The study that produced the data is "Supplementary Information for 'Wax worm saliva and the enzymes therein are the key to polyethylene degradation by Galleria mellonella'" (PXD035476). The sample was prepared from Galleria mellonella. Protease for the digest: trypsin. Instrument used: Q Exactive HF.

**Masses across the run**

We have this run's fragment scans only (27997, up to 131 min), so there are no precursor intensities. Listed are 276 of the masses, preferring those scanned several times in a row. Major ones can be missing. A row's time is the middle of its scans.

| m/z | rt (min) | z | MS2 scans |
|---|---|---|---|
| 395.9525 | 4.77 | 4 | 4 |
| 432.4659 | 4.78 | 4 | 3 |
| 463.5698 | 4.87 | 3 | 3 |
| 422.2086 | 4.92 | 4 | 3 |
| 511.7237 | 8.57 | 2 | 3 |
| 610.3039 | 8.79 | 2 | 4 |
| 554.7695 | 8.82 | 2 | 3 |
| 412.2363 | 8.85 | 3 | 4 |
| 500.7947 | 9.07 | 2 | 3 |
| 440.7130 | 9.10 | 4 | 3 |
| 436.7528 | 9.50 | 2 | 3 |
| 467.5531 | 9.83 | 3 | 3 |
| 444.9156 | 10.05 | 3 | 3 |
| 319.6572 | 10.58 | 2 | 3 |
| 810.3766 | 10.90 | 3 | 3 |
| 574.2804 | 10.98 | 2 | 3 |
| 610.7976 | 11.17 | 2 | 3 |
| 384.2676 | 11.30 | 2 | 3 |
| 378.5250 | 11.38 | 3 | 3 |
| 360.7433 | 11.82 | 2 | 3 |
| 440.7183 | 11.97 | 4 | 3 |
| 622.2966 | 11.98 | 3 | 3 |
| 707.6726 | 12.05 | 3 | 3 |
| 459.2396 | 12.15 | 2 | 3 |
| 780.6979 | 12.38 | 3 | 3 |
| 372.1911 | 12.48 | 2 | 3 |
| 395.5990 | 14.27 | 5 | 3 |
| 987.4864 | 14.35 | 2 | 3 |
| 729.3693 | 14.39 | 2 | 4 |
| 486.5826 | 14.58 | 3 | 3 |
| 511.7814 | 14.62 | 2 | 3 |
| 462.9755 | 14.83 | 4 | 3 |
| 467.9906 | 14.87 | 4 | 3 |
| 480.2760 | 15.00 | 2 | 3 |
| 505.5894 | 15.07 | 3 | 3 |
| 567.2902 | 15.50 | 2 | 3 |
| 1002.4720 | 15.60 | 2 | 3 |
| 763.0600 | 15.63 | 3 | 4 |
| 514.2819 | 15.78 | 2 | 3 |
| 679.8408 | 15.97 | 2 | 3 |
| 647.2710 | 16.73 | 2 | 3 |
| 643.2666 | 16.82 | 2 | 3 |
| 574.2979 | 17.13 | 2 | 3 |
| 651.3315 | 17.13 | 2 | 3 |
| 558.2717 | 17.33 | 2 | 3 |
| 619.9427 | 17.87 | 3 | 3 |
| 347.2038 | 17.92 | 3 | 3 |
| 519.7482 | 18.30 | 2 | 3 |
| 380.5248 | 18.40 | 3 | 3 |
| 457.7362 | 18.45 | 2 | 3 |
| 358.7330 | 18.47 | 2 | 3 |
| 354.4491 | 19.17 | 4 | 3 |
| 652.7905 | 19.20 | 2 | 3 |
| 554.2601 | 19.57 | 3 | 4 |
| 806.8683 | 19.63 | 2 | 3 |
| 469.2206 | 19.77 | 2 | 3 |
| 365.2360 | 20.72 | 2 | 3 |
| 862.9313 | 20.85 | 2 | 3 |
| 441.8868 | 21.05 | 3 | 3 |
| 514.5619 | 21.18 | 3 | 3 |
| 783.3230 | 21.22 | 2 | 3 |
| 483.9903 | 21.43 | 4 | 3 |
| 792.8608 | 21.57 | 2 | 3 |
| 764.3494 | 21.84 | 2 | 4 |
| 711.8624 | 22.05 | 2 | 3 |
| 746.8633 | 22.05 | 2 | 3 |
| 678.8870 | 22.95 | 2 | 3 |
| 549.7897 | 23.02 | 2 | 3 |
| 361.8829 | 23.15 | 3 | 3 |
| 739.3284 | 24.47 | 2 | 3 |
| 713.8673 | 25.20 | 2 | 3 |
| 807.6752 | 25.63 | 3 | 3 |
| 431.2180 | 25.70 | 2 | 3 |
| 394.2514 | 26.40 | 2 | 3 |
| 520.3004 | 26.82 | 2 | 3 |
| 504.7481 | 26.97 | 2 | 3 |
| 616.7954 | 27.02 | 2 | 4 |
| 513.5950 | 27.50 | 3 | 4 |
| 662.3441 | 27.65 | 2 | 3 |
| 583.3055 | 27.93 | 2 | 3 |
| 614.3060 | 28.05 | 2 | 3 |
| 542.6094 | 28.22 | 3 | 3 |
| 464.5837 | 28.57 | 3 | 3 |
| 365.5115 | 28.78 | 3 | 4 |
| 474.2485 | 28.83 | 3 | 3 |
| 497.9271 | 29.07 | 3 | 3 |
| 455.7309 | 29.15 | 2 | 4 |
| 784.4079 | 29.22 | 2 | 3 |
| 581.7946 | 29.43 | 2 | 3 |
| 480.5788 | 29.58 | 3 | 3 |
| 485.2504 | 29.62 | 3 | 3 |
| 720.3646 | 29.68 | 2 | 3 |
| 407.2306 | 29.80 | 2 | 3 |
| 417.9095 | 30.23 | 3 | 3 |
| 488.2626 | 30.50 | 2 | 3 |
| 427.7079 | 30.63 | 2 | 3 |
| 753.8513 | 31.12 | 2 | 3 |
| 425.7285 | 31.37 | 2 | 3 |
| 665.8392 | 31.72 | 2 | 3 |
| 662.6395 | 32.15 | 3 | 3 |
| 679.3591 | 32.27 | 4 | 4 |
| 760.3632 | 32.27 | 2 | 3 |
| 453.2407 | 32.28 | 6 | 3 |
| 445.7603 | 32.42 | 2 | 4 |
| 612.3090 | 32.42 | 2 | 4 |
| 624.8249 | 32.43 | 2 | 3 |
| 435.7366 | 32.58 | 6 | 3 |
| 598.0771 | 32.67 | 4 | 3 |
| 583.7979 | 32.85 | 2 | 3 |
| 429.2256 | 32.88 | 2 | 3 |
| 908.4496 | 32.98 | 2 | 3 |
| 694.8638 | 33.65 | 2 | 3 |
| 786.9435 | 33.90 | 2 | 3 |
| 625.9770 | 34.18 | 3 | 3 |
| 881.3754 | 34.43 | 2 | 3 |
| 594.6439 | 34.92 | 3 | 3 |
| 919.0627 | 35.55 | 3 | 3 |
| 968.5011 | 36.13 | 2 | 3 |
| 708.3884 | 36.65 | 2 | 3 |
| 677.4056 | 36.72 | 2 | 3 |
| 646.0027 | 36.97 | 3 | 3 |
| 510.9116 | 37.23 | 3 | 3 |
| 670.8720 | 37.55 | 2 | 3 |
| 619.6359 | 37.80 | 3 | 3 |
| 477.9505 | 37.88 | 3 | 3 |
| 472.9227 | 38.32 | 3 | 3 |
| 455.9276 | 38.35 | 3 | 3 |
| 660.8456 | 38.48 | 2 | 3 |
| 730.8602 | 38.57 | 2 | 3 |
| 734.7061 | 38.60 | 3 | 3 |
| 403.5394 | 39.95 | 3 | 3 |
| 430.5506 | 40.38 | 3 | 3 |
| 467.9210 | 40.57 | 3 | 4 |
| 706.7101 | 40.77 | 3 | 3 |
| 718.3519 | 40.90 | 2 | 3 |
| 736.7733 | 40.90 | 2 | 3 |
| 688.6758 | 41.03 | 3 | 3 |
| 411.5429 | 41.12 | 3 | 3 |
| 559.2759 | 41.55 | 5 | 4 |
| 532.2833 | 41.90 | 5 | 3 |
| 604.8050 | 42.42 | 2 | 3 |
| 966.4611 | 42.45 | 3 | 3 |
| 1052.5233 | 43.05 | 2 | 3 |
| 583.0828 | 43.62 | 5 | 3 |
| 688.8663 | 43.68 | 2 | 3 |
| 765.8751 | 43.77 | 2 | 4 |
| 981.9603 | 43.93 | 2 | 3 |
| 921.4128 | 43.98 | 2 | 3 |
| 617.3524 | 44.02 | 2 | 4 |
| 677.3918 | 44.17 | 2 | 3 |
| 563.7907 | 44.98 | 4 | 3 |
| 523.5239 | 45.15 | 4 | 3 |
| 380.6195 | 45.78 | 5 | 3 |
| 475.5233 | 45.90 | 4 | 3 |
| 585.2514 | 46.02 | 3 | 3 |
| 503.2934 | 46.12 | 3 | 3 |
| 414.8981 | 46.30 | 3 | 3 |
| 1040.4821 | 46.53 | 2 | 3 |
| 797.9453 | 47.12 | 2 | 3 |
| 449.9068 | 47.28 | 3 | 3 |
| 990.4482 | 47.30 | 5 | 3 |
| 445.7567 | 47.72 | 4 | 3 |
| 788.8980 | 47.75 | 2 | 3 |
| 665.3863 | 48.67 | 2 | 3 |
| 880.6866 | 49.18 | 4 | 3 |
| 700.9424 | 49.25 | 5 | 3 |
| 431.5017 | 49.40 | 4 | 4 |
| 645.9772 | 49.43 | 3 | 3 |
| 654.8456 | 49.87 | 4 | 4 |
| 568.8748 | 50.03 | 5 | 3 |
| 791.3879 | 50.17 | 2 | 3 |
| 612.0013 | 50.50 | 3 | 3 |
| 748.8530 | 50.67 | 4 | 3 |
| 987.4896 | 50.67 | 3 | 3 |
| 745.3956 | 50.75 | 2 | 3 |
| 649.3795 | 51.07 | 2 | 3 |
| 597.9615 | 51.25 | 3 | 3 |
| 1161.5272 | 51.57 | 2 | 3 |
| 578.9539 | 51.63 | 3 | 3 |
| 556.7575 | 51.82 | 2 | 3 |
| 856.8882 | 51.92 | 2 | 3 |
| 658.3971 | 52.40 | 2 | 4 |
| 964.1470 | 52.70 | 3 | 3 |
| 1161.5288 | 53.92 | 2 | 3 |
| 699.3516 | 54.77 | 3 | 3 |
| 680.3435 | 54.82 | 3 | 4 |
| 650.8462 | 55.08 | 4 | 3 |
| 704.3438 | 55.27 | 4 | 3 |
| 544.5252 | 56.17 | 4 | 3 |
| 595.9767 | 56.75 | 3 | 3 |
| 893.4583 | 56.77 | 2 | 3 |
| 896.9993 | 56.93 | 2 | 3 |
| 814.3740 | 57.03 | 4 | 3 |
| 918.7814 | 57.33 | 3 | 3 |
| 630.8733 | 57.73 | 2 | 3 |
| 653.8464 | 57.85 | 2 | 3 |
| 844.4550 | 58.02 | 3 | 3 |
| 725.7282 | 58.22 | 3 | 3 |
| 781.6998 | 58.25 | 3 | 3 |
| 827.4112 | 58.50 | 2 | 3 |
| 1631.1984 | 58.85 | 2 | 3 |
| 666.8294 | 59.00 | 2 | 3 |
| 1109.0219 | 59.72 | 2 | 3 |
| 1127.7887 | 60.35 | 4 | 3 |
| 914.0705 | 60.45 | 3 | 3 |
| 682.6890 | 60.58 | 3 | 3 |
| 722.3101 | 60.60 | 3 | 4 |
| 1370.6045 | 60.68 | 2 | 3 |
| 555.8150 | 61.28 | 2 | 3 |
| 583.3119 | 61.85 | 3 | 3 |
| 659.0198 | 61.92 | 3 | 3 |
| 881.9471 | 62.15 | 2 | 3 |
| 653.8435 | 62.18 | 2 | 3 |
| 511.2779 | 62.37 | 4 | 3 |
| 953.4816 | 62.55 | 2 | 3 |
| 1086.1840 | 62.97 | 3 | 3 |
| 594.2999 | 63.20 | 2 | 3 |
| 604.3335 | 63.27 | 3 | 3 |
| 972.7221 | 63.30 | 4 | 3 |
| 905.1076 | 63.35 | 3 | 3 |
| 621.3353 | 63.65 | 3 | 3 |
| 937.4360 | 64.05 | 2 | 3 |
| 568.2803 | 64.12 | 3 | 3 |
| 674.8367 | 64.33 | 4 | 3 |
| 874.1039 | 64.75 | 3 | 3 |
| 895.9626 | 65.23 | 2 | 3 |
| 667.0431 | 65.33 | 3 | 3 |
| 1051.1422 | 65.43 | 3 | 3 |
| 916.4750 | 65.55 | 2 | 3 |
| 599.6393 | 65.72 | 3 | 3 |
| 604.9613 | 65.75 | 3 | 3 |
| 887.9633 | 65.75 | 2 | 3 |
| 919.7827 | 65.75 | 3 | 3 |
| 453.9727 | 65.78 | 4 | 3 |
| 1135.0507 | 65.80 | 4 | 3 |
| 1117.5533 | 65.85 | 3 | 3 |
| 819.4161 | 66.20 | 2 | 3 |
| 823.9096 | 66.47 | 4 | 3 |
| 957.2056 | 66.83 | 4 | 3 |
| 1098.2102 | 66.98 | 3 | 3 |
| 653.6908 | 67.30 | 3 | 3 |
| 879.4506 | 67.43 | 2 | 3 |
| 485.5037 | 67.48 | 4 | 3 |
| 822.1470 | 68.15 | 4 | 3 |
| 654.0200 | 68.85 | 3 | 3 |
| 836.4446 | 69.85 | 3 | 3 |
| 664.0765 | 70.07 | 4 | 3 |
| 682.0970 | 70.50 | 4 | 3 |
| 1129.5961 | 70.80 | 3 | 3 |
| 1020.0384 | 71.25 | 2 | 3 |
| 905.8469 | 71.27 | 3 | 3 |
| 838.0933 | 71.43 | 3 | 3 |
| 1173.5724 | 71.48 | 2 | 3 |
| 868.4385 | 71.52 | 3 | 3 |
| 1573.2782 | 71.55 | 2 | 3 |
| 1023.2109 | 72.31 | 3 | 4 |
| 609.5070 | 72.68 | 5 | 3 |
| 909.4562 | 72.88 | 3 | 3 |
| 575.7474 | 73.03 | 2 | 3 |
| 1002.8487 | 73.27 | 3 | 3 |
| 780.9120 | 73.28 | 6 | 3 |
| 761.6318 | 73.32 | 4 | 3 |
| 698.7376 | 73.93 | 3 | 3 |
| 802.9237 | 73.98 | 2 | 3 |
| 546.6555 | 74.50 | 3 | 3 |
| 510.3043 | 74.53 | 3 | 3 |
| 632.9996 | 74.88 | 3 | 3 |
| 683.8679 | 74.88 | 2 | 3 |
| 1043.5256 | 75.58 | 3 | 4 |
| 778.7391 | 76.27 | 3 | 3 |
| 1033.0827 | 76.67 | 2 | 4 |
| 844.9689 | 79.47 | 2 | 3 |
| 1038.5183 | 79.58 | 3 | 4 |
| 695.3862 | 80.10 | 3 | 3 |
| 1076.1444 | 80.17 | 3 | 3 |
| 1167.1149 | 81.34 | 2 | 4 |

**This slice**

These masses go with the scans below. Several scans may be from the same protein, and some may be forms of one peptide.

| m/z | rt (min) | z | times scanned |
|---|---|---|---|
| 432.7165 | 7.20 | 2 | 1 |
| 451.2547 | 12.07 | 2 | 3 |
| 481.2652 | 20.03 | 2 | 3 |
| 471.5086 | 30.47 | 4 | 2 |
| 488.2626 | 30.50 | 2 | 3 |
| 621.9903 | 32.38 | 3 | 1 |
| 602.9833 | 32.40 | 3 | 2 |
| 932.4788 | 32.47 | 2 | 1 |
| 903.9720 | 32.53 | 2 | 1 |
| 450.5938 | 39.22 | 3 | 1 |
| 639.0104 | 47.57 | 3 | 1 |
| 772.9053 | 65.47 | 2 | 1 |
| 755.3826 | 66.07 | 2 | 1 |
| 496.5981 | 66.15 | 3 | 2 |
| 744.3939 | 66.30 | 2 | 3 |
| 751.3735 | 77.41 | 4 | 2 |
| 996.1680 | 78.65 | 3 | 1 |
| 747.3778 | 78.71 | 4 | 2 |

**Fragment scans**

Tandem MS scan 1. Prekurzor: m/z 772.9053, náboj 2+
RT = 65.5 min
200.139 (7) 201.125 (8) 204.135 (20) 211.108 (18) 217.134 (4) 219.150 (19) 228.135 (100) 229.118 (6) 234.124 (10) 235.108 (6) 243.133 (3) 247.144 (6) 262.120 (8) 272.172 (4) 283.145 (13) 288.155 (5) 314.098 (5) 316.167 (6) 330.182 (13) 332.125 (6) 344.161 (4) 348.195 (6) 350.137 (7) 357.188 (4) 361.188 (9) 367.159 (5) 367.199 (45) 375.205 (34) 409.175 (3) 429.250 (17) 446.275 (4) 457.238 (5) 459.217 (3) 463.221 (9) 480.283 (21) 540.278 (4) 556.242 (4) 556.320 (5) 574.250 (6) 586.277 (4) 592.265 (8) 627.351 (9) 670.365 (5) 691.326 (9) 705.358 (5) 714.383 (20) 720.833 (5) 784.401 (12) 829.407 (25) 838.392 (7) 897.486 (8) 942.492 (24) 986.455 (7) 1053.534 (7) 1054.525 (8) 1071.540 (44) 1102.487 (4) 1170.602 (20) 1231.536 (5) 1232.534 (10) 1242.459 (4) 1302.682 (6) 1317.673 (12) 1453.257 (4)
Best candidate: none found

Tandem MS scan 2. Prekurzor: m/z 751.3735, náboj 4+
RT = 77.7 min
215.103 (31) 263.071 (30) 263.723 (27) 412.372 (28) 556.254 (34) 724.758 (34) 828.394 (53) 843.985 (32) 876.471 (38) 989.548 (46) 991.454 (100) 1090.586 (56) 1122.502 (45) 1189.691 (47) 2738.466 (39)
Best candidate: LVTHFDDYFM[+15.9949]DVTNVVTLTEEELKK (fairly confident, 90%)
Source protein: Basic juvenile hormone-suppressible protein 2-like (LOC113516016, A0A6J1WMG8)
Annotated peaks:
| m/z | ion |
|---|---|
| 991.454 | b8 |
| 1090.586 | y9 |
| 828.394 | b7 |
| 1189.691 | y10 |
| 989.548 | y8 |
| 876.471 | y7 |
| 215.103 | DV internal |
| 263.071 | M[+15.9949]D internal |

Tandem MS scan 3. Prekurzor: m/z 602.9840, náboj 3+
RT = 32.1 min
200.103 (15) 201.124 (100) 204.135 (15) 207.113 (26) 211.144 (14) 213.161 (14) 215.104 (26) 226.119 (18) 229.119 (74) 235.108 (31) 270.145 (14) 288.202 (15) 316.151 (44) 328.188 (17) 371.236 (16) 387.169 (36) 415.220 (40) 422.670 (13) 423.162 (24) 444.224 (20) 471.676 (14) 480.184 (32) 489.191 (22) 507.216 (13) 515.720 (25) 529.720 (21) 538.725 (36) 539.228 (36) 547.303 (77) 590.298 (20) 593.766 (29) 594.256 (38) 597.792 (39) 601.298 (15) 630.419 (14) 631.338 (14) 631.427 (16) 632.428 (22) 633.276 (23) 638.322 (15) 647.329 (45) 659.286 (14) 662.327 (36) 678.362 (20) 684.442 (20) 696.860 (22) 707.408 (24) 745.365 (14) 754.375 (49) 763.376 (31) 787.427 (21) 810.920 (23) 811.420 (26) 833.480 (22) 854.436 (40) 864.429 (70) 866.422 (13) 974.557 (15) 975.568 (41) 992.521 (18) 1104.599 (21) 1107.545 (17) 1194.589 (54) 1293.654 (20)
Best candidate: VSIDVVSDKTTDC[+57.0215]VIR (confident, 99%)
Source protein: Basic juvenile hormone-suppressible protein 2-like (LOC113516016, A0A6J1WMG8)
Annotated peaks:
| m/z | ion |
|---|---|
| 547.303 | y4 |
| 864.429 | y7 |
| 1194.589 | y10 |
| 754.375 | y13^2+ |
| 647.329 | y11^2+ |
| 316.151 | SID internal |
| 854.436 | y15^2+ |
| 415.220 | b4 |
| 597.792 | y10^2+ |
| 662.327 | y5 |
| 763.376 | y6 |
| 811.420 | y14^2+ iso1 |
| 810.920 | y14^2+ |
| 696.860 | y12^2+ |
| 1293.654 | y11 |
| 992.521 | y8 |
| 328.188 | IDV internal |
| 1107.545 | y9 |
| 638.322 | y11-18^2+ |
| 288.202 | y2 |
| 745.365 | y6-18 |

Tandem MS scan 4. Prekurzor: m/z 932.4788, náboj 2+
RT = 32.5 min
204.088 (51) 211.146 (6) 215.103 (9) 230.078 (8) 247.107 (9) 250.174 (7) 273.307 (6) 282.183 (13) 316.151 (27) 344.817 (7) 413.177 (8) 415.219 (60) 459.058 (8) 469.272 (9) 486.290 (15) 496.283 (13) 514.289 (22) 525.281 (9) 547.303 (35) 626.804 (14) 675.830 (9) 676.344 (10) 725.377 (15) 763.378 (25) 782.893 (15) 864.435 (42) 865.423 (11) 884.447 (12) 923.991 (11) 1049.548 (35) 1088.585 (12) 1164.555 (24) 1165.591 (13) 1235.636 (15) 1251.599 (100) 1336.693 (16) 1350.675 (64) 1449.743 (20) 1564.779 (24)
Against scan 3, this peptide measures about 57.01 Da heavier. The peaks in common include scan 3's b4, y4, y6 and y7. Shifted by that mass, divided by the ion's charge: scan 3's y8 to 1049.548, y9 to 1164.555, y10 to 1251.599, y11 to 1350.675, y11^2+ to 675.830.
Best candidate: VSIDVVSDK[+57.0215]TTDC[+57.0215]VIR (leaning, 75%)
Source protein: Basic juvenile hormone-suppressible protein 2-like (LOC113516016, A0A6J1WMG8), if the peptide is right
Annotated peaks:
| m/z | ion |
|---|---|
| 1251.599 | y10 |
| 1350.675 | y11 |
| 415.219 | b4 |
| 864.435 | y7 |
| 547.303 | y4 |
| 1049.548 | y8 |
| 316.151 | SID internal |
| 763.378 | y6 |
| 1164.555 | y9 |
| 1564.779 | y13 |
| 514.289 | b5 |
| 1449.743 | y12 |
| 725.377 | y12^2+ |
| 782.893 | y13^2+ |
| 496.283 | b5-18 |
| 282.183 | b3-18 |
| 525.281 | y8^2+ |
| 215.103 | DV internal |
| 675.830 | y11^2+ |

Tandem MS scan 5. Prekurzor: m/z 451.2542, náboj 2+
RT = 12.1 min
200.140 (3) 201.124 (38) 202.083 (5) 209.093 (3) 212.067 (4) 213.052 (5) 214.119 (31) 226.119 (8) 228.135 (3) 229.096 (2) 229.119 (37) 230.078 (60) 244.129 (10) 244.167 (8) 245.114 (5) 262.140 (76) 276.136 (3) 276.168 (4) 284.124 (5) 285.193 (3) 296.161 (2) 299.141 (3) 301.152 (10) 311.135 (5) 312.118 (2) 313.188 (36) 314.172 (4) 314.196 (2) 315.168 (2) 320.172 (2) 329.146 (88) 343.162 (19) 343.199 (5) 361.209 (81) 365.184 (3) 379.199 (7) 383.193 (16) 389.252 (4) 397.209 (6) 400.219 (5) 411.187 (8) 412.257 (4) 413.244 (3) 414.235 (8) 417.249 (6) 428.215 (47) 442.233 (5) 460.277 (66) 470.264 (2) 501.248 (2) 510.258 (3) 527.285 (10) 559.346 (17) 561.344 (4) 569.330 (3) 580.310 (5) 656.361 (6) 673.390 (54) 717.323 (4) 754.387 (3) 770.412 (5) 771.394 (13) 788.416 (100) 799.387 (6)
Best candidate: IDNVVVDK (confident, 99%)
Source protein: Basic juvenile hormone-suppressible protein 2-like (LOC113516016, A0A6J1WMG8)
Annotated peaks:
| m/z | ion |
|---|---|
| 788.416 | y7 |
| 329.146 | DNV internal |
| 361.209 | y3 |
| 262.140 | y2 |
| 460.277 | y4 |
| 230.078 | DN internal |
| 673.390 | y6 |
| 428.215 | DNVV internal |
| 201.124 | a2 |
| 229.119 | b2 |
| 313.188 | NVV internal |
| 214.119 | NV internal |
| 343.162 | b3 |
| 559.346 | y5 |
| 771.394 | y7-17 |
| 244.129 | y2-18 |
| 414.235 | a4 |
| 656.361 | y6-17 |
| 202.083 | DN-28 internal |
| 770.412 | y7-18 |
| 343.199 | y3-18 |
| 245.114 | y2-17 |
| 442.233 | b4 |
| 314.172 | VVD internal |
| 412.257 | NVVV internal |
| 315.168 | a3 |

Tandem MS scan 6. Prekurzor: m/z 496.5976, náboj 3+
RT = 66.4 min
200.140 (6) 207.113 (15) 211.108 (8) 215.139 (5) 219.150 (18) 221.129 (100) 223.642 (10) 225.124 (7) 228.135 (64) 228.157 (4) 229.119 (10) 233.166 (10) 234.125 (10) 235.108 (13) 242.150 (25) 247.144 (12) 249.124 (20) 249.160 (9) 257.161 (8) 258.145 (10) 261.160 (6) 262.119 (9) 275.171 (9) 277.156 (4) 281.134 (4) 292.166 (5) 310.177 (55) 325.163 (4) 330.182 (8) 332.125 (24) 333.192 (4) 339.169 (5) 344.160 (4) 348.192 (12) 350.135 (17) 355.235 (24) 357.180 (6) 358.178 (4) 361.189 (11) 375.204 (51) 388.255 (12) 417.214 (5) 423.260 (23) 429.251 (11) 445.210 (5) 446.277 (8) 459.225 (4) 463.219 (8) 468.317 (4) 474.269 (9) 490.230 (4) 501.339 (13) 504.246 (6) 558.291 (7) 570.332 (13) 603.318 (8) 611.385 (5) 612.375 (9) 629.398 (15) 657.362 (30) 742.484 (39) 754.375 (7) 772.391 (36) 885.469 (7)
Best candidate: LNFVEIDSFLYK (confident, 99%)
Source protein: Basic juvenile hormone-suppressible protein 2-like (LOC113516016, A0A6J1WMG8)
Annotated peaks:
| m/z | ion |
|---|---|
| 228.135 | b2 |
| 310.177 | y2 |
| 375.204 | b3 |
| 772.391 | y6 |
| 657.362 | y5 |
| 332.125 | DSF-18 internal |
| 423.260 | y3 |
| 350.135 | DSF internal |
| 570.332 | y4 |
| 348.192 | SFL internal |
| 361.189 | NFV internal |
| 474.269 | b4 |
| 463.219 | IDSF internal |
| 603.318 | b5 |
| 211.108 | b2-17 |
| 446.277 | a4 |
| 330.182 | SFL-18 internal |
| 885.469 | y7 |
| 754.375 | y6-18 |
| 200.140 | a2 |
| 292.166 | y2-18 |
| 277.156 | y4-17^2+ |
| 490.230 | NFVE internal |
| 358.178 | b3-17 |
Probable co-eluting peptide: TFLQLLQK [z=2] - b2 249.124, y2 275.171, y3 388.255, y4 501.339, y5 629.398, y6 742.484

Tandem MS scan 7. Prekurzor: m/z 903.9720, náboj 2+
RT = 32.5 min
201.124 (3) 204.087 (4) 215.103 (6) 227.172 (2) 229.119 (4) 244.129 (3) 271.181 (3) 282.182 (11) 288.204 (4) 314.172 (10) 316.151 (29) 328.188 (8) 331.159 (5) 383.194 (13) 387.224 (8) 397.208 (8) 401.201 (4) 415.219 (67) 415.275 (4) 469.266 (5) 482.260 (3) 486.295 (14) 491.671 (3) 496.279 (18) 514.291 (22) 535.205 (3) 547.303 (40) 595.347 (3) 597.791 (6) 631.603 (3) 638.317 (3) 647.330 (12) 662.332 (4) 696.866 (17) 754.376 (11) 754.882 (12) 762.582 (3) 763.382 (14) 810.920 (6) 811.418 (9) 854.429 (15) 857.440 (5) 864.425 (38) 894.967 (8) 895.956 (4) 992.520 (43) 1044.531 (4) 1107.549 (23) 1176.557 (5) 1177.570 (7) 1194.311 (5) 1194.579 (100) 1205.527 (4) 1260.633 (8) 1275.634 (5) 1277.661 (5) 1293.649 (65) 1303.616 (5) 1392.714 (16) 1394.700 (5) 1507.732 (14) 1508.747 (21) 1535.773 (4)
The same neutral mass as scan 3, in a different charge state and at about the same time. Recurring here: scan 3's y10, y10^2+, y11, y11^2+, y12^2+, y13^2+, y14^2+ and y15^2+.
Best candidate: VSIDVVSDKTTDC[+57.0215]VIR (confident, 99%)
Source protein: Basic juvenile hormone-suppressible protein 2-like (LOC113516016, A0A6J1WMG8)
Annotated peaks:
| m/z | ion |
|---|---|
| 1194.579 | y10 |
| 415.219 | b4 |
| 1293.649 | y11 |
| 992.520 | y8 |
| 547.303 | y4 |
| 864.425 | y7 |
| 316.151 | SID internal |
| 1107.549 | y9 |
| 514.291 | b5 |
| 1508.747 | y13 iso1 |
| 496.279 | b5-18 |
| 696.866 | y12^2+ |
| 1392.714 | y12 |
| 854.429 | y15^2+ |
| 486.295 | a5 |
| 763.382 | y6 |
| 1507.732 | y13 |
| 647.330 | y11^2+ |
| 754.882 | y13^2+ iso1 |
| 282.182 | b3-18 |
| 754.376 | y13^2+ |
| 314.172 | DVV internal |
| 811.418 | y14^2+ iso1 |
| 328.188 | IDV internal |
| 1260.633 | b12 |
| 387.224 | a4 |
| 397.208 | b4-18 |
| 894.967 | parent-18^2+ |
| 1177.570 | y10-17 |
| 597.791 | y10^2+ |
| 810.920 | y14^2+ |
| 215.103 | DV internal |
| 1275.634 | y11-18 |
| 1176.557 | y10-18 |
| 331.159 | SDK internal |
| 288.204 | y2 |
| 401.201 | DVVS internal |
| 662.332 | y5 |
| 229.119 | ID internal |
| 201.124 | SI internal |
| 638.317 | y11-18^2+ |
| 595.347 | b6-18 |
| 244.129 | DK internal |
| 271.181 | y2-17 |

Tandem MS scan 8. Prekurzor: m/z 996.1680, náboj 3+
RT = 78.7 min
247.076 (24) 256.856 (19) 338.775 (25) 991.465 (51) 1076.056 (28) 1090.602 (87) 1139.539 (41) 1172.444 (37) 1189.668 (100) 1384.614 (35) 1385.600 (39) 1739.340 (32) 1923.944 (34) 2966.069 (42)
Against scan 2, the neutral mass is about 15.98 Da lighter. The peaks in common include scan 2's b8, y9 and y10.
Best candidate: LVTHFDDYFMDVTNVVTLTEEELKK (tentative, 60%)
Source protein: Basic juvenile hormone-suppressible protein 2-like (LOC113516016, A0A6J1WMG8), if the peptide is right
Annotated peaks:
| m/z | ion |
|---|---|
| 1189.668 | y10 |
| 1090.602 | y9 |
| 991.465 | b8 |
| 1384.614 | b11 |
| 247.076 | MD internal |

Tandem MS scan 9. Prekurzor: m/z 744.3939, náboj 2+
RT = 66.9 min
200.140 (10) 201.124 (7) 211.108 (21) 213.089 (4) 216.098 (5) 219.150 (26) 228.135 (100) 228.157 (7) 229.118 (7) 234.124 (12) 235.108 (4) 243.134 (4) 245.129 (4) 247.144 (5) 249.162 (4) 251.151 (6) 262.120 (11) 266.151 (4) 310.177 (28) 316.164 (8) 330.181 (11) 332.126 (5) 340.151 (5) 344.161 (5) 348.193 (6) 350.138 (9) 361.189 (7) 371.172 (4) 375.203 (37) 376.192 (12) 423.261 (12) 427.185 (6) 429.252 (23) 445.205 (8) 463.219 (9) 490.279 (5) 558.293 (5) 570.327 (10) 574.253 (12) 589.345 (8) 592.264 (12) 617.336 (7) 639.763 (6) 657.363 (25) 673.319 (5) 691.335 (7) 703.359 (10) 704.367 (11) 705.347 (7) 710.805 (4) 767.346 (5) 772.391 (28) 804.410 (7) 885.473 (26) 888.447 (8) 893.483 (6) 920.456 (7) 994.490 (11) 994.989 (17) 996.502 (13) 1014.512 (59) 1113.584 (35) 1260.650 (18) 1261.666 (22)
The same neutral mass as scan 6, at another charge and at about the same time. Recurring here: that scan's b2, b3, y2, y3, y4, y5, y6 and y7.
Best candidate: LNFVEIDSFLYK (confident, 99%)
Source protein: Basic juvenile hormone-suppressible protein 2-like (LOC113516016, A0A6J1WMG8)
Annotated peaks:
| m/z | ion |
|---|---|
| 228.135 | b2 |
| 1014.512 | y8 |
| 375.203 | b3 |
| 1113.584 | y9 |
| 310.177 | y2 |
| 772.391 | y6 |
| 219.150 | FV-28 internal |
| 885.473 | y7 |
| 657.363 | y5 |
| 211.108 | b2-17 |
| 1260.650 | y10 |
| 996.502 | y8-18 |
| 234.124 | NF-28 internal |
| 423.261 | y3 |
| 330.181 | SFL-18 internal |
| 262.120 | NF internal |
| 200.140 | a2 |
| 570.327 | y4 |
| 350.138 | DSF internal |
| 463.219 | IDSF internal |
| 229.118 | VE internal |
| 201.124 | VE-28 internal |
| 361.189 | NFV internal |
| 348.193 | SFL internal |
| 332.126 | DSF-18 internal |
| 247.144 | FV internal |
| 243.134 | EI internal |
| 235.108 | SF internal |

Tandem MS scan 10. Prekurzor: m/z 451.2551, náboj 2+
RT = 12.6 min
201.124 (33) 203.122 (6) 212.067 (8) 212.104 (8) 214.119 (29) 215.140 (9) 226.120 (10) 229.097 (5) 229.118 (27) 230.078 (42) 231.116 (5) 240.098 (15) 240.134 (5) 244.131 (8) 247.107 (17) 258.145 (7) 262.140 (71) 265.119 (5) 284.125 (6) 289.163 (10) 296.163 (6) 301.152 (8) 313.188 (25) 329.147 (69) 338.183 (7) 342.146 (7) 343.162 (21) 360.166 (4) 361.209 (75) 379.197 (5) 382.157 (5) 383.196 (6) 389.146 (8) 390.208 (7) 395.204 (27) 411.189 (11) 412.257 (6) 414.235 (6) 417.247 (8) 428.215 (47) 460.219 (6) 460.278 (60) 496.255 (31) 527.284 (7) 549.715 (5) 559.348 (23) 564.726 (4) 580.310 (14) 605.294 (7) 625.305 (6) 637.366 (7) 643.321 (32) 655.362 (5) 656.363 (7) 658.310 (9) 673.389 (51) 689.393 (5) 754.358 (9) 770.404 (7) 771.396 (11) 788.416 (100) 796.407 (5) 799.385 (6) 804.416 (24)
The same precursor as scan 5. The peaks in common include scan 5's b2, b3, y2, y3, y4, y5, y6 and y7.
Best candidate: IDNVVVDK (confident, 99%)
Source protein: Basic juvenile hormone-suppressible protein 2-like (LOC113516016, A0A6J1WMG8)
Annotated peaks:
| m/z | ion |
|---|---|
| 788.416 | y7 |
| 361.209 | y3 |
| 262.140 | y2 |
| 329.147 | DNV internal |
| 460.278 | y4 |
| 673.389 | y6 |
| 428.215 | DNVV internal |
| 230.078 | DN internal |
| 201.124 | a2 |
| 214.119 | NV internal |
| 229.118 | b2 |
| 313.188 | NVV internal |
| 559.348 | y5 |
| 343.162 | b3 |
| 771.396 | y7-17 |
| 244.131 | y2-18 |
| 770.404 | y7-18 |
| 656.363 | y6-17 |
| 412.257 | NVVV internal |

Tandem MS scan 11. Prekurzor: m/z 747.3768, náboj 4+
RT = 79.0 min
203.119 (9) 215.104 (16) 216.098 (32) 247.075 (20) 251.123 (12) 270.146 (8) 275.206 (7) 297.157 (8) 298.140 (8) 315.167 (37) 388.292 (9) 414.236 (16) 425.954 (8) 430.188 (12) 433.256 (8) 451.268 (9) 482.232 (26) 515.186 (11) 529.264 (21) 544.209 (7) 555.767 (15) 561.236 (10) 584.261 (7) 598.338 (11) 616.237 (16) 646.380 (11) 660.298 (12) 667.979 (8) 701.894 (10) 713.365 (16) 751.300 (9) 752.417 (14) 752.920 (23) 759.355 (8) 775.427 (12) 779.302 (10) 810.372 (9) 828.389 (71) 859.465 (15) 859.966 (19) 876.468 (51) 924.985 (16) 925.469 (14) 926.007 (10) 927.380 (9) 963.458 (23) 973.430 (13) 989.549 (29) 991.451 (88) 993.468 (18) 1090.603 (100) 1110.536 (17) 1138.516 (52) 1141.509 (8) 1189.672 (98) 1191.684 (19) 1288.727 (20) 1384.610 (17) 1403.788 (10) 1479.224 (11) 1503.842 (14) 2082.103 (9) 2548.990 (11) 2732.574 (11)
Relative to scan 2, this peptide measures about 15.99 Da lighter. Shared peaks include scan 2's b7, b8, y7, y8, y9 and y10.
Best candidate: LVTHFDDYFMDVTNVVTLTEEELKK (confident, 99%)
Source protein: Basic juvenile hormone-suppressible protein 2-like (LOC113516016, A0A6J1WMG8)
Annotated peaks:
| m/z | ion |
|---|---|
| 1090.603 | y9 |
| 1189.672 | y10 |
| 991.451 | b8 |
| 828.389 | b7 |
| 1138.516 | b9 |
| 876.468 | y7 |
| 315.167 | VTN internal |
| 216.098 | TN internal |
| 989.549 | y8 |
| 752.920 | y13^2+ iso1 |
| 963.458 | a8 |
| 247.075 | MD internal |
| 1288.727 | y11 |
| 859.966 | y15^2+ iso1 |
| 1384.610 | b11 |
| 215.104 | DV internal |
| 713.365 | b6 |
| 414.236 | VTNV internal |
| 924.985 | y16^2+ |
| 859.465 | y15^2+ |
| 752.417 | y13^2+ |
| 1503.842 | y13 |
| 973.430 | b8-18 |
| 775.427 | y6 |
| 646.380 | y5 |
| 598.338 | b5 |
| 515.186 | HFDD internal |
| 701.894 | y12^2+ |
| 810.372 | b7-18 |
| 451.268 | b4 |
| 388.292 | y3 |
| 433.256 | b4-18 |
| 297.157 | VTN-18 internal |
| 275.206 | y2 |

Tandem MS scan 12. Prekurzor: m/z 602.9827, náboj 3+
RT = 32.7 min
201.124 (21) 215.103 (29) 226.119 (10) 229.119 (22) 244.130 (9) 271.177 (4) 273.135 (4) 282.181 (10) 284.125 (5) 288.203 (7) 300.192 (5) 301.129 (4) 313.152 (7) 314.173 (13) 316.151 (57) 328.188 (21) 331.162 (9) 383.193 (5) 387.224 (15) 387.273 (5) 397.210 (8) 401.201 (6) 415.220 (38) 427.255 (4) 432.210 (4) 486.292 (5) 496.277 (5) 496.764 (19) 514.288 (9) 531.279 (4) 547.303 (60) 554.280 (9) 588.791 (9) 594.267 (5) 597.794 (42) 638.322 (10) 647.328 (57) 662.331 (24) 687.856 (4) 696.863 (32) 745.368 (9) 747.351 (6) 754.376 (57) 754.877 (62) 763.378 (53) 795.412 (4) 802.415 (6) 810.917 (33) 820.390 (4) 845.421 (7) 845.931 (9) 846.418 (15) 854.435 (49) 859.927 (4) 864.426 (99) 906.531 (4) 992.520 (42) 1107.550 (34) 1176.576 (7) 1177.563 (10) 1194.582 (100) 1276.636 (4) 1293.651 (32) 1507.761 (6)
Same neutral mass as scan 7, in a different charge state and at about the same time. Recurring here: scan 7's y10, y10^2+, y11, y11^2+, y12^2+, y13^2+, y14^2+ and y15^2+.
Best candidate: VSIDVVSDKTTDC[+57.0215]VIR (confident, 99%)
Source protein: Basic juvenile hormone-suppressible protein 2-like (LOC113516016, A0A6J1WMG8)
Annotated peaks:
| m/z | ion |
|---|---|
| 1194.582 | y10 |
| 864.426 | y7 |
| 754.877 | y13^2+ iso1 |
| 547.303 | y4 |
| 316.151 | SID internal |
| 754.376 | y13^2+ |
| 647.328 | y11^2+ |
| 763.378 | y6 |
| 854.435 | y15^2+ |
| 992.520 | y8 |
| 597.794 | y10^2+ |
| 415.220 | b4 |
| 1107.550 | y9 |
| 810.917 | y14^2+ |
| 696.863 | y12^2+ |
| 1293.651 | y11 |
| 215.103 | DV internal |
| 662.331 | y5 |
| 229.119 | ID internal |
| 328.188 | IDV internal |
| 201.124 | SI internal |
| 496.764 | y8^2+ |
| 387.224 | a4 |
| 846.418 | y7-18 |
| 314.173 | DVV internal |
| 638.322 | y11-18^2+ |
| 282.181 | b3-18 |
| 1177.563 | y10-17 |
| 588.791 | y10-18^2+ |
| 745.368 | y6-18 |
| 244.130 | DK internal |
| 554.280 | y9^2+ |
| 514.288 | b5 |
| 331.162 | SDK internal |
| 397.210 | b4-18 |
| 1176.576 | y10-18 |
| 288.203 | y2 |
| 313.152 | SDK-18 internal |
| 401.201 | DVVS internal |
| 486.292 | a5 |
| 387.273 | y3 |
| 300.192 | b3 |
| 496.277 | b5-18 |
| 432.210 | SDKT internal |
| 271.177 | y2-17 |
| 687.856 | y12-18^2+ |
| 427.255 | IDVV internal |

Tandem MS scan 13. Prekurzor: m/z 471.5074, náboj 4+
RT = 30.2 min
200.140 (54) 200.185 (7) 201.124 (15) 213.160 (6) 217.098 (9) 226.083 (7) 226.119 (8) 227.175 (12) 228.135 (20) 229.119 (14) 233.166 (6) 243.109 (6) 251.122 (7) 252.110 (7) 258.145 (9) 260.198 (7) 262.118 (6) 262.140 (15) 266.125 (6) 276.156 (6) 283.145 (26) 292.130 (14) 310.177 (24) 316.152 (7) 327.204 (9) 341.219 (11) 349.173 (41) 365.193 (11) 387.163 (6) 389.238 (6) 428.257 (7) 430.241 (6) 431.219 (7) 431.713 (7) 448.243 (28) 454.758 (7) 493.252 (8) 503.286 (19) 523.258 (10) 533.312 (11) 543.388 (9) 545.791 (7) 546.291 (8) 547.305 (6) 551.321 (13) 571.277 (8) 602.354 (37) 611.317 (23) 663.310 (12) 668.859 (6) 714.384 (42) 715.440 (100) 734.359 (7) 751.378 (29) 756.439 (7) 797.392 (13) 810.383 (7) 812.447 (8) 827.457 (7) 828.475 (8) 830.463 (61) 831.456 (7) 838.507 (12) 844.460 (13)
Best candidate: LNHQPFK[+57.0215]VSIDVVSDK (doubtful, 25%); alternatively LNHQPFKVSID[+57.0215]VVSDK (doubtful, 10%)
Source protein: Basic juvenile hormone-suppressible protein 2-like (LOC113516016, A0A6J1WMG8), if the peptide is right
Annotated peaks, assuming the first:
| m/z | ion |
|---|---|
| 200.140 | a2 |
| 349.173 | y3 |
| 448.243 | y4 |
| 228.135 | b2 |
| 262.140 | y2 |
| 365.193 | b3 |
| 546.291 | b9-17^2+ |
| 493.252 | b4 |
| 316.152 | SID internal |
| 431.219 | y4-17 |
| 545.791 | b9-18^2+ |
| 547.305 | y5 |
| 668.859 | b11^2+ |

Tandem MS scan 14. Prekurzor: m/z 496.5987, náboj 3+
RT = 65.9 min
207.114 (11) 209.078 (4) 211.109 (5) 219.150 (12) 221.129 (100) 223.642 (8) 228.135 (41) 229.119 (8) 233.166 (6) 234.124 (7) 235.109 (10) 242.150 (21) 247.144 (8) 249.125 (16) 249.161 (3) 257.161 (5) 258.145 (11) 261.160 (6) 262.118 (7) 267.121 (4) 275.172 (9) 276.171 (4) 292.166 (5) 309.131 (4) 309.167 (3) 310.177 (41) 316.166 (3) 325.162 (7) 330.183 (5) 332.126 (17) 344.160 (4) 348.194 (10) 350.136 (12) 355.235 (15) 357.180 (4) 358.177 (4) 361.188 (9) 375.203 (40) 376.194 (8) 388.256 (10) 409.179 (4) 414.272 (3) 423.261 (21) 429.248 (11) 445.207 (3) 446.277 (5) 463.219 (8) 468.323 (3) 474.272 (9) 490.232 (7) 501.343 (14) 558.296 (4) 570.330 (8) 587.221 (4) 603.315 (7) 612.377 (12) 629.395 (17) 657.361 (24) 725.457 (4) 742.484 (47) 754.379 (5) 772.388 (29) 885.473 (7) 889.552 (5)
Same neutral mass as scan 9, in a different charge state. The peaks in common include that scan's b2, b3, y2, y3, y4, y5, y6 and y7.
Best candidate: LNFVEIDSFLYK (confident, 99%)
Source protein: Basic juvenile hormone-suppressible protein 2-like (LOC113516016, A0A6J1WMG8)
Annotated peaks:
| m/z | ion |
|---|---|
| 310.177 | y2 |
| 228.135 | b2 |
| 375.203 | b3 |
| 772.388 | y6 |
| 657.361 | y5 |
| 423.261 | y3 |
| 332.126 | DSF-18 internal |
| 350.136 | DSF internal |
| 348.194 | SFL internal |
| 361.188 | NFV internal |
| 474.272 | b4 |
| 570.330 | y4 |
| 463.219 | IDSF internal |
| 490.232 | NFVE internal |
| 603.315 | b5 |
| 885.473 | y7 |
| 211.109 | b2-17 |
| 292.166 | y2-18 |
| 330.183 | SFL-18 internal |
| 754.379 | y6-18 |
| 446.277 | a4 |
| 358.177 | b3-17 |
Probable co-eluting peptide: TFLQLLQK [z=2] - b2 249.125, y2 275.172, y3 388.256, y4 501.343, y5 629.395, y6 742.484, y7 889.552

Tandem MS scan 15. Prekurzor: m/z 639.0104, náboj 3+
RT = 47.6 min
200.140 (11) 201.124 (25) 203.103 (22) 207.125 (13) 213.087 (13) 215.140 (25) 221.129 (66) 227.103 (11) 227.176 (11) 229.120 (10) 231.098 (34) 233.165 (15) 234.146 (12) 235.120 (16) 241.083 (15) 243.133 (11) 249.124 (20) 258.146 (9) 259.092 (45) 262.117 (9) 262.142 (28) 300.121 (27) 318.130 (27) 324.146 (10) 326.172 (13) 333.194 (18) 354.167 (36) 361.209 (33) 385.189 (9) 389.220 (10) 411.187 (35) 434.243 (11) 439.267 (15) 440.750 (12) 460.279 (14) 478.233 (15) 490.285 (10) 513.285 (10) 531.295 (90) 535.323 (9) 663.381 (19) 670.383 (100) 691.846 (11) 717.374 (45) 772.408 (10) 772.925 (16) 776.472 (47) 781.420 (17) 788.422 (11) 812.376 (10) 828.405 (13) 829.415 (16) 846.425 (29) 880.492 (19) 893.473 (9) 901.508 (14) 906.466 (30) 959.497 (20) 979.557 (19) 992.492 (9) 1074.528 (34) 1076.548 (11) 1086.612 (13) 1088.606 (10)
Compared with scan 10, the neutral mass is about 1013.51 Da heavier. Shared peaks include that scan's y2, y3, y4 and y7.
Best candidate: EELGFPGVK[+57.0215]IDNVVVDK (fairly confident, 90%)
Source protein: Basic juvenile hormone-suppressible protein 2-like (LOC113516016, A0A6J1WMG8)
Annotated peaks:
| m/z | ion |
|---|---|
| 670.383 | y12^2+ |
| 259.092 | b2 |
| 354.167 | b3-18 |
| 411.187 | b4-18 |
| 231.098 | a2 |
| 361.209 | y3 |
| 262.142 | y2 |
| 829.415 | b8 |
| 241.083 | b2-18 |
| 439.267 | PGVK[+57.0215] internal |
| 460.279 | y4 |
| 901.508 | y8 |
| 1086.612 | y9 |
| 788.422 | y7 |
| 893.473 | y16^2+ |

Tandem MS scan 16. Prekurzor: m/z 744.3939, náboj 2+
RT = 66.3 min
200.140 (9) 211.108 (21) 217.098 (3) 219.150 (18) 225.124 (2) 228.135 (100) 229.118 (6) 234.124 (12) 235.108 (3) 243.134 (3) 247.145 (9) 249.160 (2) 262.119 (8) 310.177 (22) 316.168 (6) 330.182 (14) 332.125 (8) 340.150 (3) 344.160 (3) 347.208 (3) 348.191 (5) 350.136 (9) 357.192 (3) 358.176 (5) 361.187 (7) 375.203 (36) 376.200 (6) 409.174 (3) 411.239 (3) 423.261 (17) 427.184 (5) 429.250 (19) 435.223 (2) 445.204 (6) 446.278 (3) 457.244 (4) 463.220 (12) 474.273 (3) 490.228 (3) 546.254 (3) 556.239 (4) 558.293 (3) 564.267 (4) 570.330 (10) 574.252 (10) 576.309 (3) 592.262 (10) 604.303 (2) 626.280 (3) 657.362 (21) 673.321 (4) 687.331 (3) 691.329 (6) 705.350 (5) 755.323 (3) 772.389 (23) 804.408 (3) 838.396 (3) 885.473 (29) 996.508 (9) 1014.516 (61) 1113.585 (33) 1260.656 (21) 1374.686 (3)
Same precursor as scan 9. Recurring here: that scan's y3, y4, y5, y6, y7, y8, y9 and y10.
Best candidate: LNFVEIDSFLYK (confident, 99%)
Source protein: Basic juvenile hormone-suppressible protein 2-like (LOC113516016, A0A6J1WMG8)
Annotated peaks:
| m/z | ion |
|---|---|
| 228.135 | b2 |
| 1014.516 | y8 |
| 375.203 | b3 |
| 1113.585 | y9 |
| 885.473 | y7 |
| 772.389 | y6 |
| 310.177 | y2 |
| 657.362 | y5 |
| 211.108 | b2-17 |
| 1260.656 | y10 |
| 219.150 | FV-28 internal |
| 423.261 | y3 |
| 330.182 | SFL-18 internal |
| 234.124 | NF-28 internal |
| 463.220 | IDSF internal |
| 570.330 | y4 |
| 996.508 | y8-18 |
| 200.140 | a2 |
| 350.136 | DSF internal |
| 247.145 | FV internal |
| 332.125 | DSF-18 internal |
| 262.119 | NF internal |
| 361.187 | NFV internal |
| 229.118 | VE internal |
| 358.176 | b3-17 |
| 348.191 | SFL internal |
| 457.244 | b4-17 |
| 235.108 | SF internal |
| 490.228 | NFVE internal |
| 357.192 | b3-18 |
| 1374.686 | y11 |
| 347.208 | a3 |
| 446.278 | a4 |
| 217.098 | SF-18 internal |
| 474.273 | b4 |
| 243.134 | EI internal |
| 225.124 | EI-18 internal |

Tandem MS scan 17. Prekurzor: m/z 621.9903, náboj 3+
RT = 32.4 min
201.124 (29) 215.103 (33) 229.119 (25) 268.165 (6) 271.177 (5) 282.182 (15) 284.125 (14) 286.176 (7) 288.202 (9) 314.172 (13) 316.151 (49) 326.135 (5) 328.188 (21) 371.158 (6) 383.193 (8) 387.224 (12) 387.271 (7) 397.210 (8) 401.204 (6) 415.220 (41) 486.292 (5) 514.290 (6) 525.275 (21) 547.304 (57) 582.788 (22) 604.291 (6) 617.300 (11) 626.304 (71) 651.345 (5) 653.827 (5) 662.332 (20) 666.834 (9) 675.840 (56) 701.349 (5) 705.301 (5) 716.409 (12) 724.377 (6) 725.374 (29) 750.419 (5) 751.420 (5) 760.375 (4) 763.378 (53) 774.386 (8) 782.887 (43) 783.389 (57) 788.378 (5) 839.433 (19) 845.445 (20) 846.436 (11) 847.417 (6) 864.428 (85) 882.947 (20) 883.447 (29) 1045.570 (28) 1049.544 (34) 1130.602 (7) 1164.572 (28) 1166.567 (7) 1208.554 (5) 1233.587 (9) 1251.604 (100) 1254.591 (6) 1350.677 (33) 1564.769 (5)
Against scan 3, the neutral mass is about 57.02 Da heavier. Recurring here: scan 3's b4, y2, y4, y5, y6 and y7. Moved by the same mass, divided by the ion's charge: that scan's y8 to 1049.544, y9 to 1164.572, y10 to 1251.604, y10^2+ to 626.304, y11 to 1350.677.
Best candidate: VSIDVVSDK[+57.0215]TTDC[+57.0215]VIR (fairly confident, 90%)
Source protein: Basic juvenile hormone-suppressible protein 2-like (LOC113516016, A0A6J1WMG8)
Annotated peaks:
| m/z | ion |
|---|---|
| 1251.604 | y10 |
| 864.428 | y7 |
| 626.304 | y10^2+ |
| 547.304 | y4 |
| 783.389 | y13^2+ iso1 |
| 675.840 | y11^2+ |
| 763.378 | y6 |
| 316.151 | SID internal |
| 782.887 | y13^2+ |
| 415.220 | b4 |
| 1049.544 | y8 |
| 215.103 | DV internal |
| 1350.677 | y11 |
| 725.374 | y12^2+ |
| 201.124 | SI internal |
| 883.447 | y15^2+ iso1 |
| 1164.572 | y9 |
| 229.119 | ID internal |
| 582.788 | y9^2+ |
| 328.188 | IDV internal |
| 525.275 | y8^2+ |
| 882.947 | y15^2+ |
| 662.332 | y5 |
| 839.433 | y14^2+ |
| 282.182 | b3-18 |
| 314.172 | DVV internal |
| 387.224 | a4 |
| 617.300 | y10-18^2+ |
| 288.202 | y2 |
| 1233.587 | y10-18 |
| 666.834 | y11-18^2+ |
| 397.210 | b4-18 |
| 387.271 | y3 |
| 286.176 | VVS internal |
| 268.165 | VVS-18 internal |
| 514.290 | b5 |
| 401.204 | DVVS internal |
| 1564.769 | y13 |
| 486.292 | a5 |
| 271.177 | y2-17 |

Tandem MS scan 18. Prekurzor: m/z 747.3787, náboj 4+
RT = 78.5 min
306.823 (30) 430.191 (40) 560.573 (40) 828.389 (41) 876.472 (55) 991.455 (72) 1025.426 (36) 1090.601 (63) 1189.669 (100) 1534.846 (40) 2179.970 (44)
Same precursor as scan 11. Recurring here: that scan's b7, b8, y7, y9 and y10.
Best candidate: LVTHFDDYFMDVTNVVTLTEEELKK (tentative, 60%)
Source protein: Basic juvenile hormone-suppressible protein 2-like (LOC113516016, A0A6J1WMG8), if the peptide is right
Annotated peaks:
| m/z | ion |
|---|---|
| 1189.669 | y10 |
| 991.455 | b8 |
| 1090.601 | y9 |
| 876.472 | y7 |
| 828.389 | b7 |
| 430.191 | DVTN internal |

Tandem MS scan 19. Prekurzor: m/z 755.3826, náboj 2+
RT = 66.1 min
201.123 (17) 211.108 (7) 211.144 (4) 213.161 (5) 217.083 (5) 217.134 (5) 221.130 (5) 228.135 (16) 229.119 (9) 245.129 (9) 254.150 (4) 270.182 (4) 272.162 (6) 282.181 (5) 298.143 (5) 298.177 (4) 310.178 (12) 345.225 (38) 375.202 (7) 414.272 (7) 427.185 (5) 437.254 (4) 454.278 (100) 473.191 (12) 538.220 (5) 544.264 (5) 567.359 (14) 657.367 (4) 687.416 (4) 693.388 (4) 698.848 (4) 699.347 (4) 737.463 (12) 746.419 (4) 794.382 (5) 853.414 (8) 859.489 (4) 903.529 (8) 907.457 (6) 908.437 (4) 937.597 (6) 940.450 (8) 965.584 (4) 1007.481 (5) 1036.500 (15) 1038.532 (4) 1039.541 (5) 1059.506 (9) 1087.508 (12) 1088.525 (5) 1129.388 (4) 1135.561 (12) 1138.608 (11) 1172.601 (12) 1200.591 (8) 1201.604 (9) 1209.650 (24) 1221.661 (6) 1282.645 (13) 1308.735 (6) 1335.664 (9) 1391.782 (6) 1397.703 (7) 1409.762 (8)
Against scan 14, the neutral mass is about 21.98 Da heavier. Recurring here: scan 14's b2, b3, y2 and y5. Shifted by that mass: scan 14's y6 to 794.382, y7 to 907.457.
Best candidate: LNFVEIDSFLYK plus a sodium ion in place of a proton (+21.982 Da), site not determined (fairly confident, 90%)
Source protein: Basic juvenile hormone-suppressible protein 2-like (LOC113516016, A0A6J1WMG8)
Annotated peaks:
| m/z | ion |
|---|---|
| 228.135 | b2 |
| 1036.500 | y8 |
| 1282.645 | y10 |
| 1172.601 | a10 |
| 310.178 | y2 |
| 1135.561 | y9 |
| 1087.508 | b9 |
| 1201.604 | b10 iso1 |
| 1200.591 | b10 |
| 940.450 | b8 |
| 853.414 | b7 |
| 375.202 | b3 |
| 211.108 | b2-17 |
| 907.457 | y7 |
| 794.382 | y6 |
| 657.367 | y5 |
| 699.347 | y11^2+ iso1 |
| 698.848 | y11^2+ |

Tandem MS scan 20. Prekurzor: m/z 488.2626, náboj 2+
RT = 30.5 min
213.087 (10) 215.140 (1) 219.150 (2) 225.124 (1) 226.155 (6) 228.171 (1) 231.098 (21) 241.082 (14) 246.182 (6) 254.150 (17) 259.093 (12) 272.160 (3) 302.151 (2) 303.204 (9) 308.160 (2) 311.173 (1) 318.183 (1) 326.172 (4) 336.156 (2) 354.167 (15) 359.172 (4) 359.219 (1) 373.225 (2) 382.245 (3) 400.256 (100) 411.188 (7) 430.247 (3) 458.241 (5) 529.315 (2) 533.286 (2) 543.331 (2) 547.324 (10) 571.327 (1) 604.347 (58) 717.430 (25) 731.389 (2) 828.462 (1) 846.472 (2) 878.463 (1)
Best candidate: EELGFPGVK (confident, 99%)
Source protein: Basic juvenile hormone-suppressible protein 2-like (LOC113516016, A0A6J1WMG8)
Annotated peaks:
| m/z | ion |
|---|---|
| 400.256 | y4 |
| 604.347 | y6 |
| 717.430 | y7 |
| 231.098 | a2 |
| 254.150 | PGV internal |
| 354.167 | b3-18 |
| 241.082 | b2-18 |
| 259.093 | b2 |
| 547.324 | y5 |
| 303.204 | y3 |
| 411.188 | b4-18 |
| 246.182 | y2 |
| 359.172 | GFPG internal |
| 382.245 | y4-18 |
| 302.151 | GFP internal |
| 846.472 | y8 |
| 228.171 | y2-18 |
| 318.183 | LGF internal |
| 359.219 | y7^2+ |
| 828.462 | y8-18 |

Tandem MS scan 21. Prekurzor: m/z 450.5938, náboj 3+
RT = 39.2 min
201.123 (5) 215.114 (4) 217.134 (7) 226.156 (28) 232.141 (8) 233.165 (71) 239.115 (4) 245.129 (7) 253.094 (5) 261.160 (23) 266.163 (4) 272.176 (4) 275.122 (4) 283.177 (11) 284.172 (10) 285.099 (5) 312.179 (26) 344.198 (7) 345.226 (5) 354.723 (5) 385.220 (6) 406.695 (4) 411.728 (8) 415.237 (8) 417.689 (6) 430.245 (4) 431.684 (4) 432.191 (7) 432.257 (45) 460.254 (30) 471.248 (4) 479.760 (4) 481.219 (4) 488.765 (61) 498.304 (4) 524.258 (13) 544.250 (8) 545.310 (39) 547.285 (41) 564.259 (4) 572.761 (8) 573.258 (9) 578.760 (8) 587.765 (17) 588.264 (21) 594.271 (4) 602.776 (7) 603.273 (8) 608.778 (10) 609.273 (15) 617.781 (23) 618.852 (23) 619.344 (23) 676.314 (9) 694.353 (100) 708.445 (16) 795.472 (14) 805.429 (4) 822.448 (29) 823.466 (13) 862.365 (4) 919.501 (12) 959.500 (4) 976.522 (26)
Best candidate: IFLGPKFDSLGR (confident, 99%)
Source protein: Basic juvenile hormone-suppressible protein 2-like (LOC113516016, A0A6J1WMG8)
Annotated peaks:
| m/z | ion |
|---|---|
| 694.353 | y6 |
| 233.165 | a2 |
| 488.765 | y9^2+ |
| 432.257 | y4 |
| 547.285 | y5 |
| 545.310 | y10^2+ |
| 460.254 | y8^2+ |
| 822.448 | y7 |
| 226.156 | PK internal |
| 976.522 | y9 |
| 261.160 | b2 |
| 919.501 | y8 |
| 283.177 | GPK internal |
| 411.728 | y7^2+ |
| 415.237 | FLGP internal |
| 232.141 | y2 |
| 201.123 | SL internal |
| 345.226 | y3 |
| 430.245 | GPKF internal |
| 805.429 | y7-17 |
| 479.760 | y9-18^2+ |
| 215.114 | y2-17 |
| 959.500 | y9-17 |

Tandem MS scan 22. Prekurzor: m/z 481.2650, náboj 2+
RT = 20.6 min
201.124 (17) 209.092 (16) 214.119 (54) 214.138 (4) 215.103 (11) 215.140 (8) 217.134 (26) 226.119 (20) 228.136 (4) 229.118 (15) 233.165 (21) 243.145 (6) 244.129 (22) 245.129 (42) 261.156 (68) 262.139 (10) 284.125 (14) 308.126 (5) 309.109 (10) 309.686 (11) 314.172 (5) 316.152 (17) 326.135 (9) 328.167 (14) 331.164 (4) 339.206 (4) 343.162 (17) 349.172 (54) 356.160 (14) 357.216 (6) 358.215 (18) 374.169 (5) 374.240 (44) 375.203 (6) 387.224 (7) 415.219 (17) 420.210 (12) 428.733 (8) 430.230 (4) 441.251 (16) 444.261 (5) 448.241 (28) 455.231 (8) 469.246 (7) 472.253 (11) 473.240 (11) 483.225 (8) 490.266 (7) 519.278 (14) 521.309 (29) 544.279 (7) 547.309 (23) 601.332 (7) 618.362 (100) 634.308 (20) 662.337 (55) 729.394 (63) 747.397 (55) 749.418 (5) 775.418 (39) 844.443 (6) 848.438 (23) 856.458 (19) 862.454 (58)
Against scan 12, this peptide measures about 845.41 Da lighter. Recurring here: that scan's b4. Shifted by that mass: that scan's y9 to 262.139 (y2 here), y10 to 349.172 (y3 here), y11 to 448.241 (y4 here).
Best candidate: VSIDVVSDK (confident, 99%)
Source protein: Basic juvenile hormone-suppressible protein 2-like (LOC113516016, A0A6J1WMG8)
Annotated peaks:
| m/z | ion |
|---|---|
| 862.454 | y8 |
| 662.337 | y6 |
| 349.172 | y3 |
| 775.418 | y7 |
| 448.241 | y4 |
| 547.309 | y5 |
| 244.129 | y2-18 |
| 316.152 | SID internal |
| 415.219 | b4 |
| 262.139 | y2 |
| 387.224 | a4 |
| 844.443 | y8-18 |
| 314.172 | DVV internal |
| 331.164 | y3-18 |
| 430.230 | y4-18 |
Probable co-eluting peptide: ITIDVASDK [z=2] - b2 215.140, y4 420.210, y5 519.278, y6 634.308, y8 848.438

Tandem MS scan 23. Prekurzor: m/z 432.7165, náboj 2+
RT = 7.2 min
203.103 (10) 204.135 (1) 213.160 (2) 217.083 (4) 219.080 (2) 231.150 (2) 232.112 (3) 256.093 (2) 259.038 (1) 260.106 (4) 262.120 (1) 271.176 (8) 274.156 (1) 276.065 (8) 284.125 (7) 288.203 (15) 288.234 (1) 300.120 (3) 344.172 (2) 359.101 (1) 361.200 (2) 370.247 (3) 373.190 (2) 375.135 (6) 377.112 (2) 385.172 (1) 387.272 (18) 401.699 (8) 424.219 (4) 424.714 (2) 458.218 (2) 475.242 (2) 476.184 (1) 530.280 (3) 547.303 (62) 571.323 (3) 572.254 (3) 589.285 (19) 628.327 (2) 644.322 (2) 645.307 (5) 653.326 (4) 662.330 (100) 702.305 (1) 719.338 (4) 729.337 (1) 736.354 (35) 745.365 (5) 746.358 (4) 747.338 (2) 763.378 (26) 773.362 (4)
Against scan 12, the neutral mass is about 942.51 Da lighter. The peaks in common include that scan's y2, y3, y4, y5 and y6.
Best candidate: TTDC[+57.0215]VIR (confident, 99%)
Source protein: Basic juvenile hormone-suppressible protein 2-like (LOC113516016, A0A6J1WMG8)
Annotated peaks:
| m/z | ion |
|---|---|
| 662.330 | y5 |
| 547.303 | y4 |
| 763.378 | y6 |
| 387.272 | y3 |
| 288.203 | y2 |
| 203.103 | b2 |
| 276.065 | DC[+57.0215] internal |
| 271.176 | y2-17 |
| 375.135 | DC[+57.0215]V internal |
| 645.307 | y5-17 |
| 745.365 | y6-18 |
| 217.083 | TD internal |
| 260.106 | C[+57.0215]V internal |
| 746.358 | y6-17 |
| 232.112 | C[+57.0215]V-28 internal |
| 370.247 | y3-17 |
| 530.280 | y4-17 |
| 300.120 | b3-18 |
| 644.322 | y5-18 |
| 373.190 | y6-18^2+ |
| 377.112 | TDC[+57.0215] internal |
| 213.160 | VI internal |
| 274.156 | y4^2+ |
| 476.184 | TDC[+57.0215]V internal |
| 359.101 | TDC[+57.0215]-18 internal |

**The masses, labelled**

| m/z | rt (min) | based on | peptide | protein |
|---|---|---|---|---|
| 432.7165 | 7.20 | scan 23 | TTDC[+57.0215]VIR | Basic juvenile hormone-suppressible protein 2-like (A0A6J1WMG8) |
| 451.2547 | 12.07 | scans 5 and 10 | IDNVVVDK | Basic juvenile hormone-suppressible protein 2-like (A0A6J1WMG8) |
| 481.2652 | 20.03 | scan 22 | VSIDVVSDK | Basic juvenile hormone-suppressible protein 2-like (A0A6J1WMG8) |
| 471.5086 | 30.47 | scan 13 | LNHQPFK[+57.0215]VSIDVVSDK (only a guess) | Basic juvenile hormone-suppressible protein 2-like (A0A6J1WMG8), if the peptide is right |
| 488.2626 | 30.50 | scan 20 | EELGFPGVK | Basic juvenile hormone-suppressible protein 2-like (A0A6J1WMG8) |
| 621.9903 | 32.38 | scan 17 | VSIDVVSDK[+57.0215]TTDC[+57.0215]VIR | Basic juvenile hormone-suppressible protein 2-like (A0A6J1WMG8) |
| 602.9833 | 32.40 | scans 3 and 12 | VSIDVVSDKTTDC[+57.0215]VIR | Basic juvenile hormone-suppressible protein 2-like (A0A6J1WMG8) |
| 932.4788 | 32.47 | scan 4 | VSIDVVSDK[+57.0215]TTDC[+57.0215]VIR (uncertain) | Basic juvenile hormone-suppressible protein 2-like (A0A6J1WMG8), if the peptide is right |
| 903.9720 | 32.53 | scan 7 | VSIDVVSDKTTDC[+57.0215]VIR | Basic juvenile hormone-suppressible protein 2-like (A0A6J1WMG8) |
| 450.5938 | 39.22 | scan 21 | IFLGPKFDSLGR | Basic juvenile hormone-suppressible protein 2-like (A0A6J1WMG8) |
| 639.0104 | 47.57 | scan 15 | EELGFPGVK[+57.0215]IDNVVVDK | Basic juvenile hormone-suppressible protein 2-like (A0A6J1WMG8) |
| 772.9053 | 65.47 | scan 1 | unlabelled | - |
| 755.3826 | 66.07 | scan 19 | LNFVEIDSFLYK + a sodium ion in place of a proton (+21.982 Da) (site open) | Basic juvenile hormone-suppressible protein 2-like (A0A6J1WMG8) |
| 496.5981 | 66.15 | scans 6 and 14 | LNFVEIDSFLYK | Basic juvenile hormone-suppressible protein 2-like (A0A6J1WMG8) |
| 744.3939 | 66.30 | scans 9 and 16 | LNFVEIDSFLYK | Basic juvenile hormone-suppressible protein 2-like (A0A6J1WMG8) |
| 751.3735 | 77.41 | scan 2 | LVTHFDDYFM[+15.9949]DVTNVVTLTEEELKK | Basic juvenile hormone-suppressible protein 2-like (A0A6J1WMG8) |
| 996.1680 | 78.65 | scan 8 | LVTHFDDYFMDVTNVVTLTEEELKK (uncertain) | Basic juvenile hormone-suppressible protein 2-like (A0A6J1WMG8), if the peptide is right |
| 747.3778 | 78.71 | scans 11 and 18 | LVTHFDDYFMDVTNVVTLTEEELKK | Basic juvenile hormone-suppressible protein 2-like (A0A6J1WMG8) |

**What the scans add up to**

- Scans 2, 3, 5, 6, 7, 9, 10, 11, 12, 14, 15, 16, 17, 19, 20, 21, 22 and 23: 9 peptides of Basic juvenile hormone-suppressible protein 2-like (LOC113516016, A0A6J1WMG8). These scans cover residues 455-496, 517-544 and 553-564 of its 754 residues. Scans 4, 8, 13 and 18 may belong here too.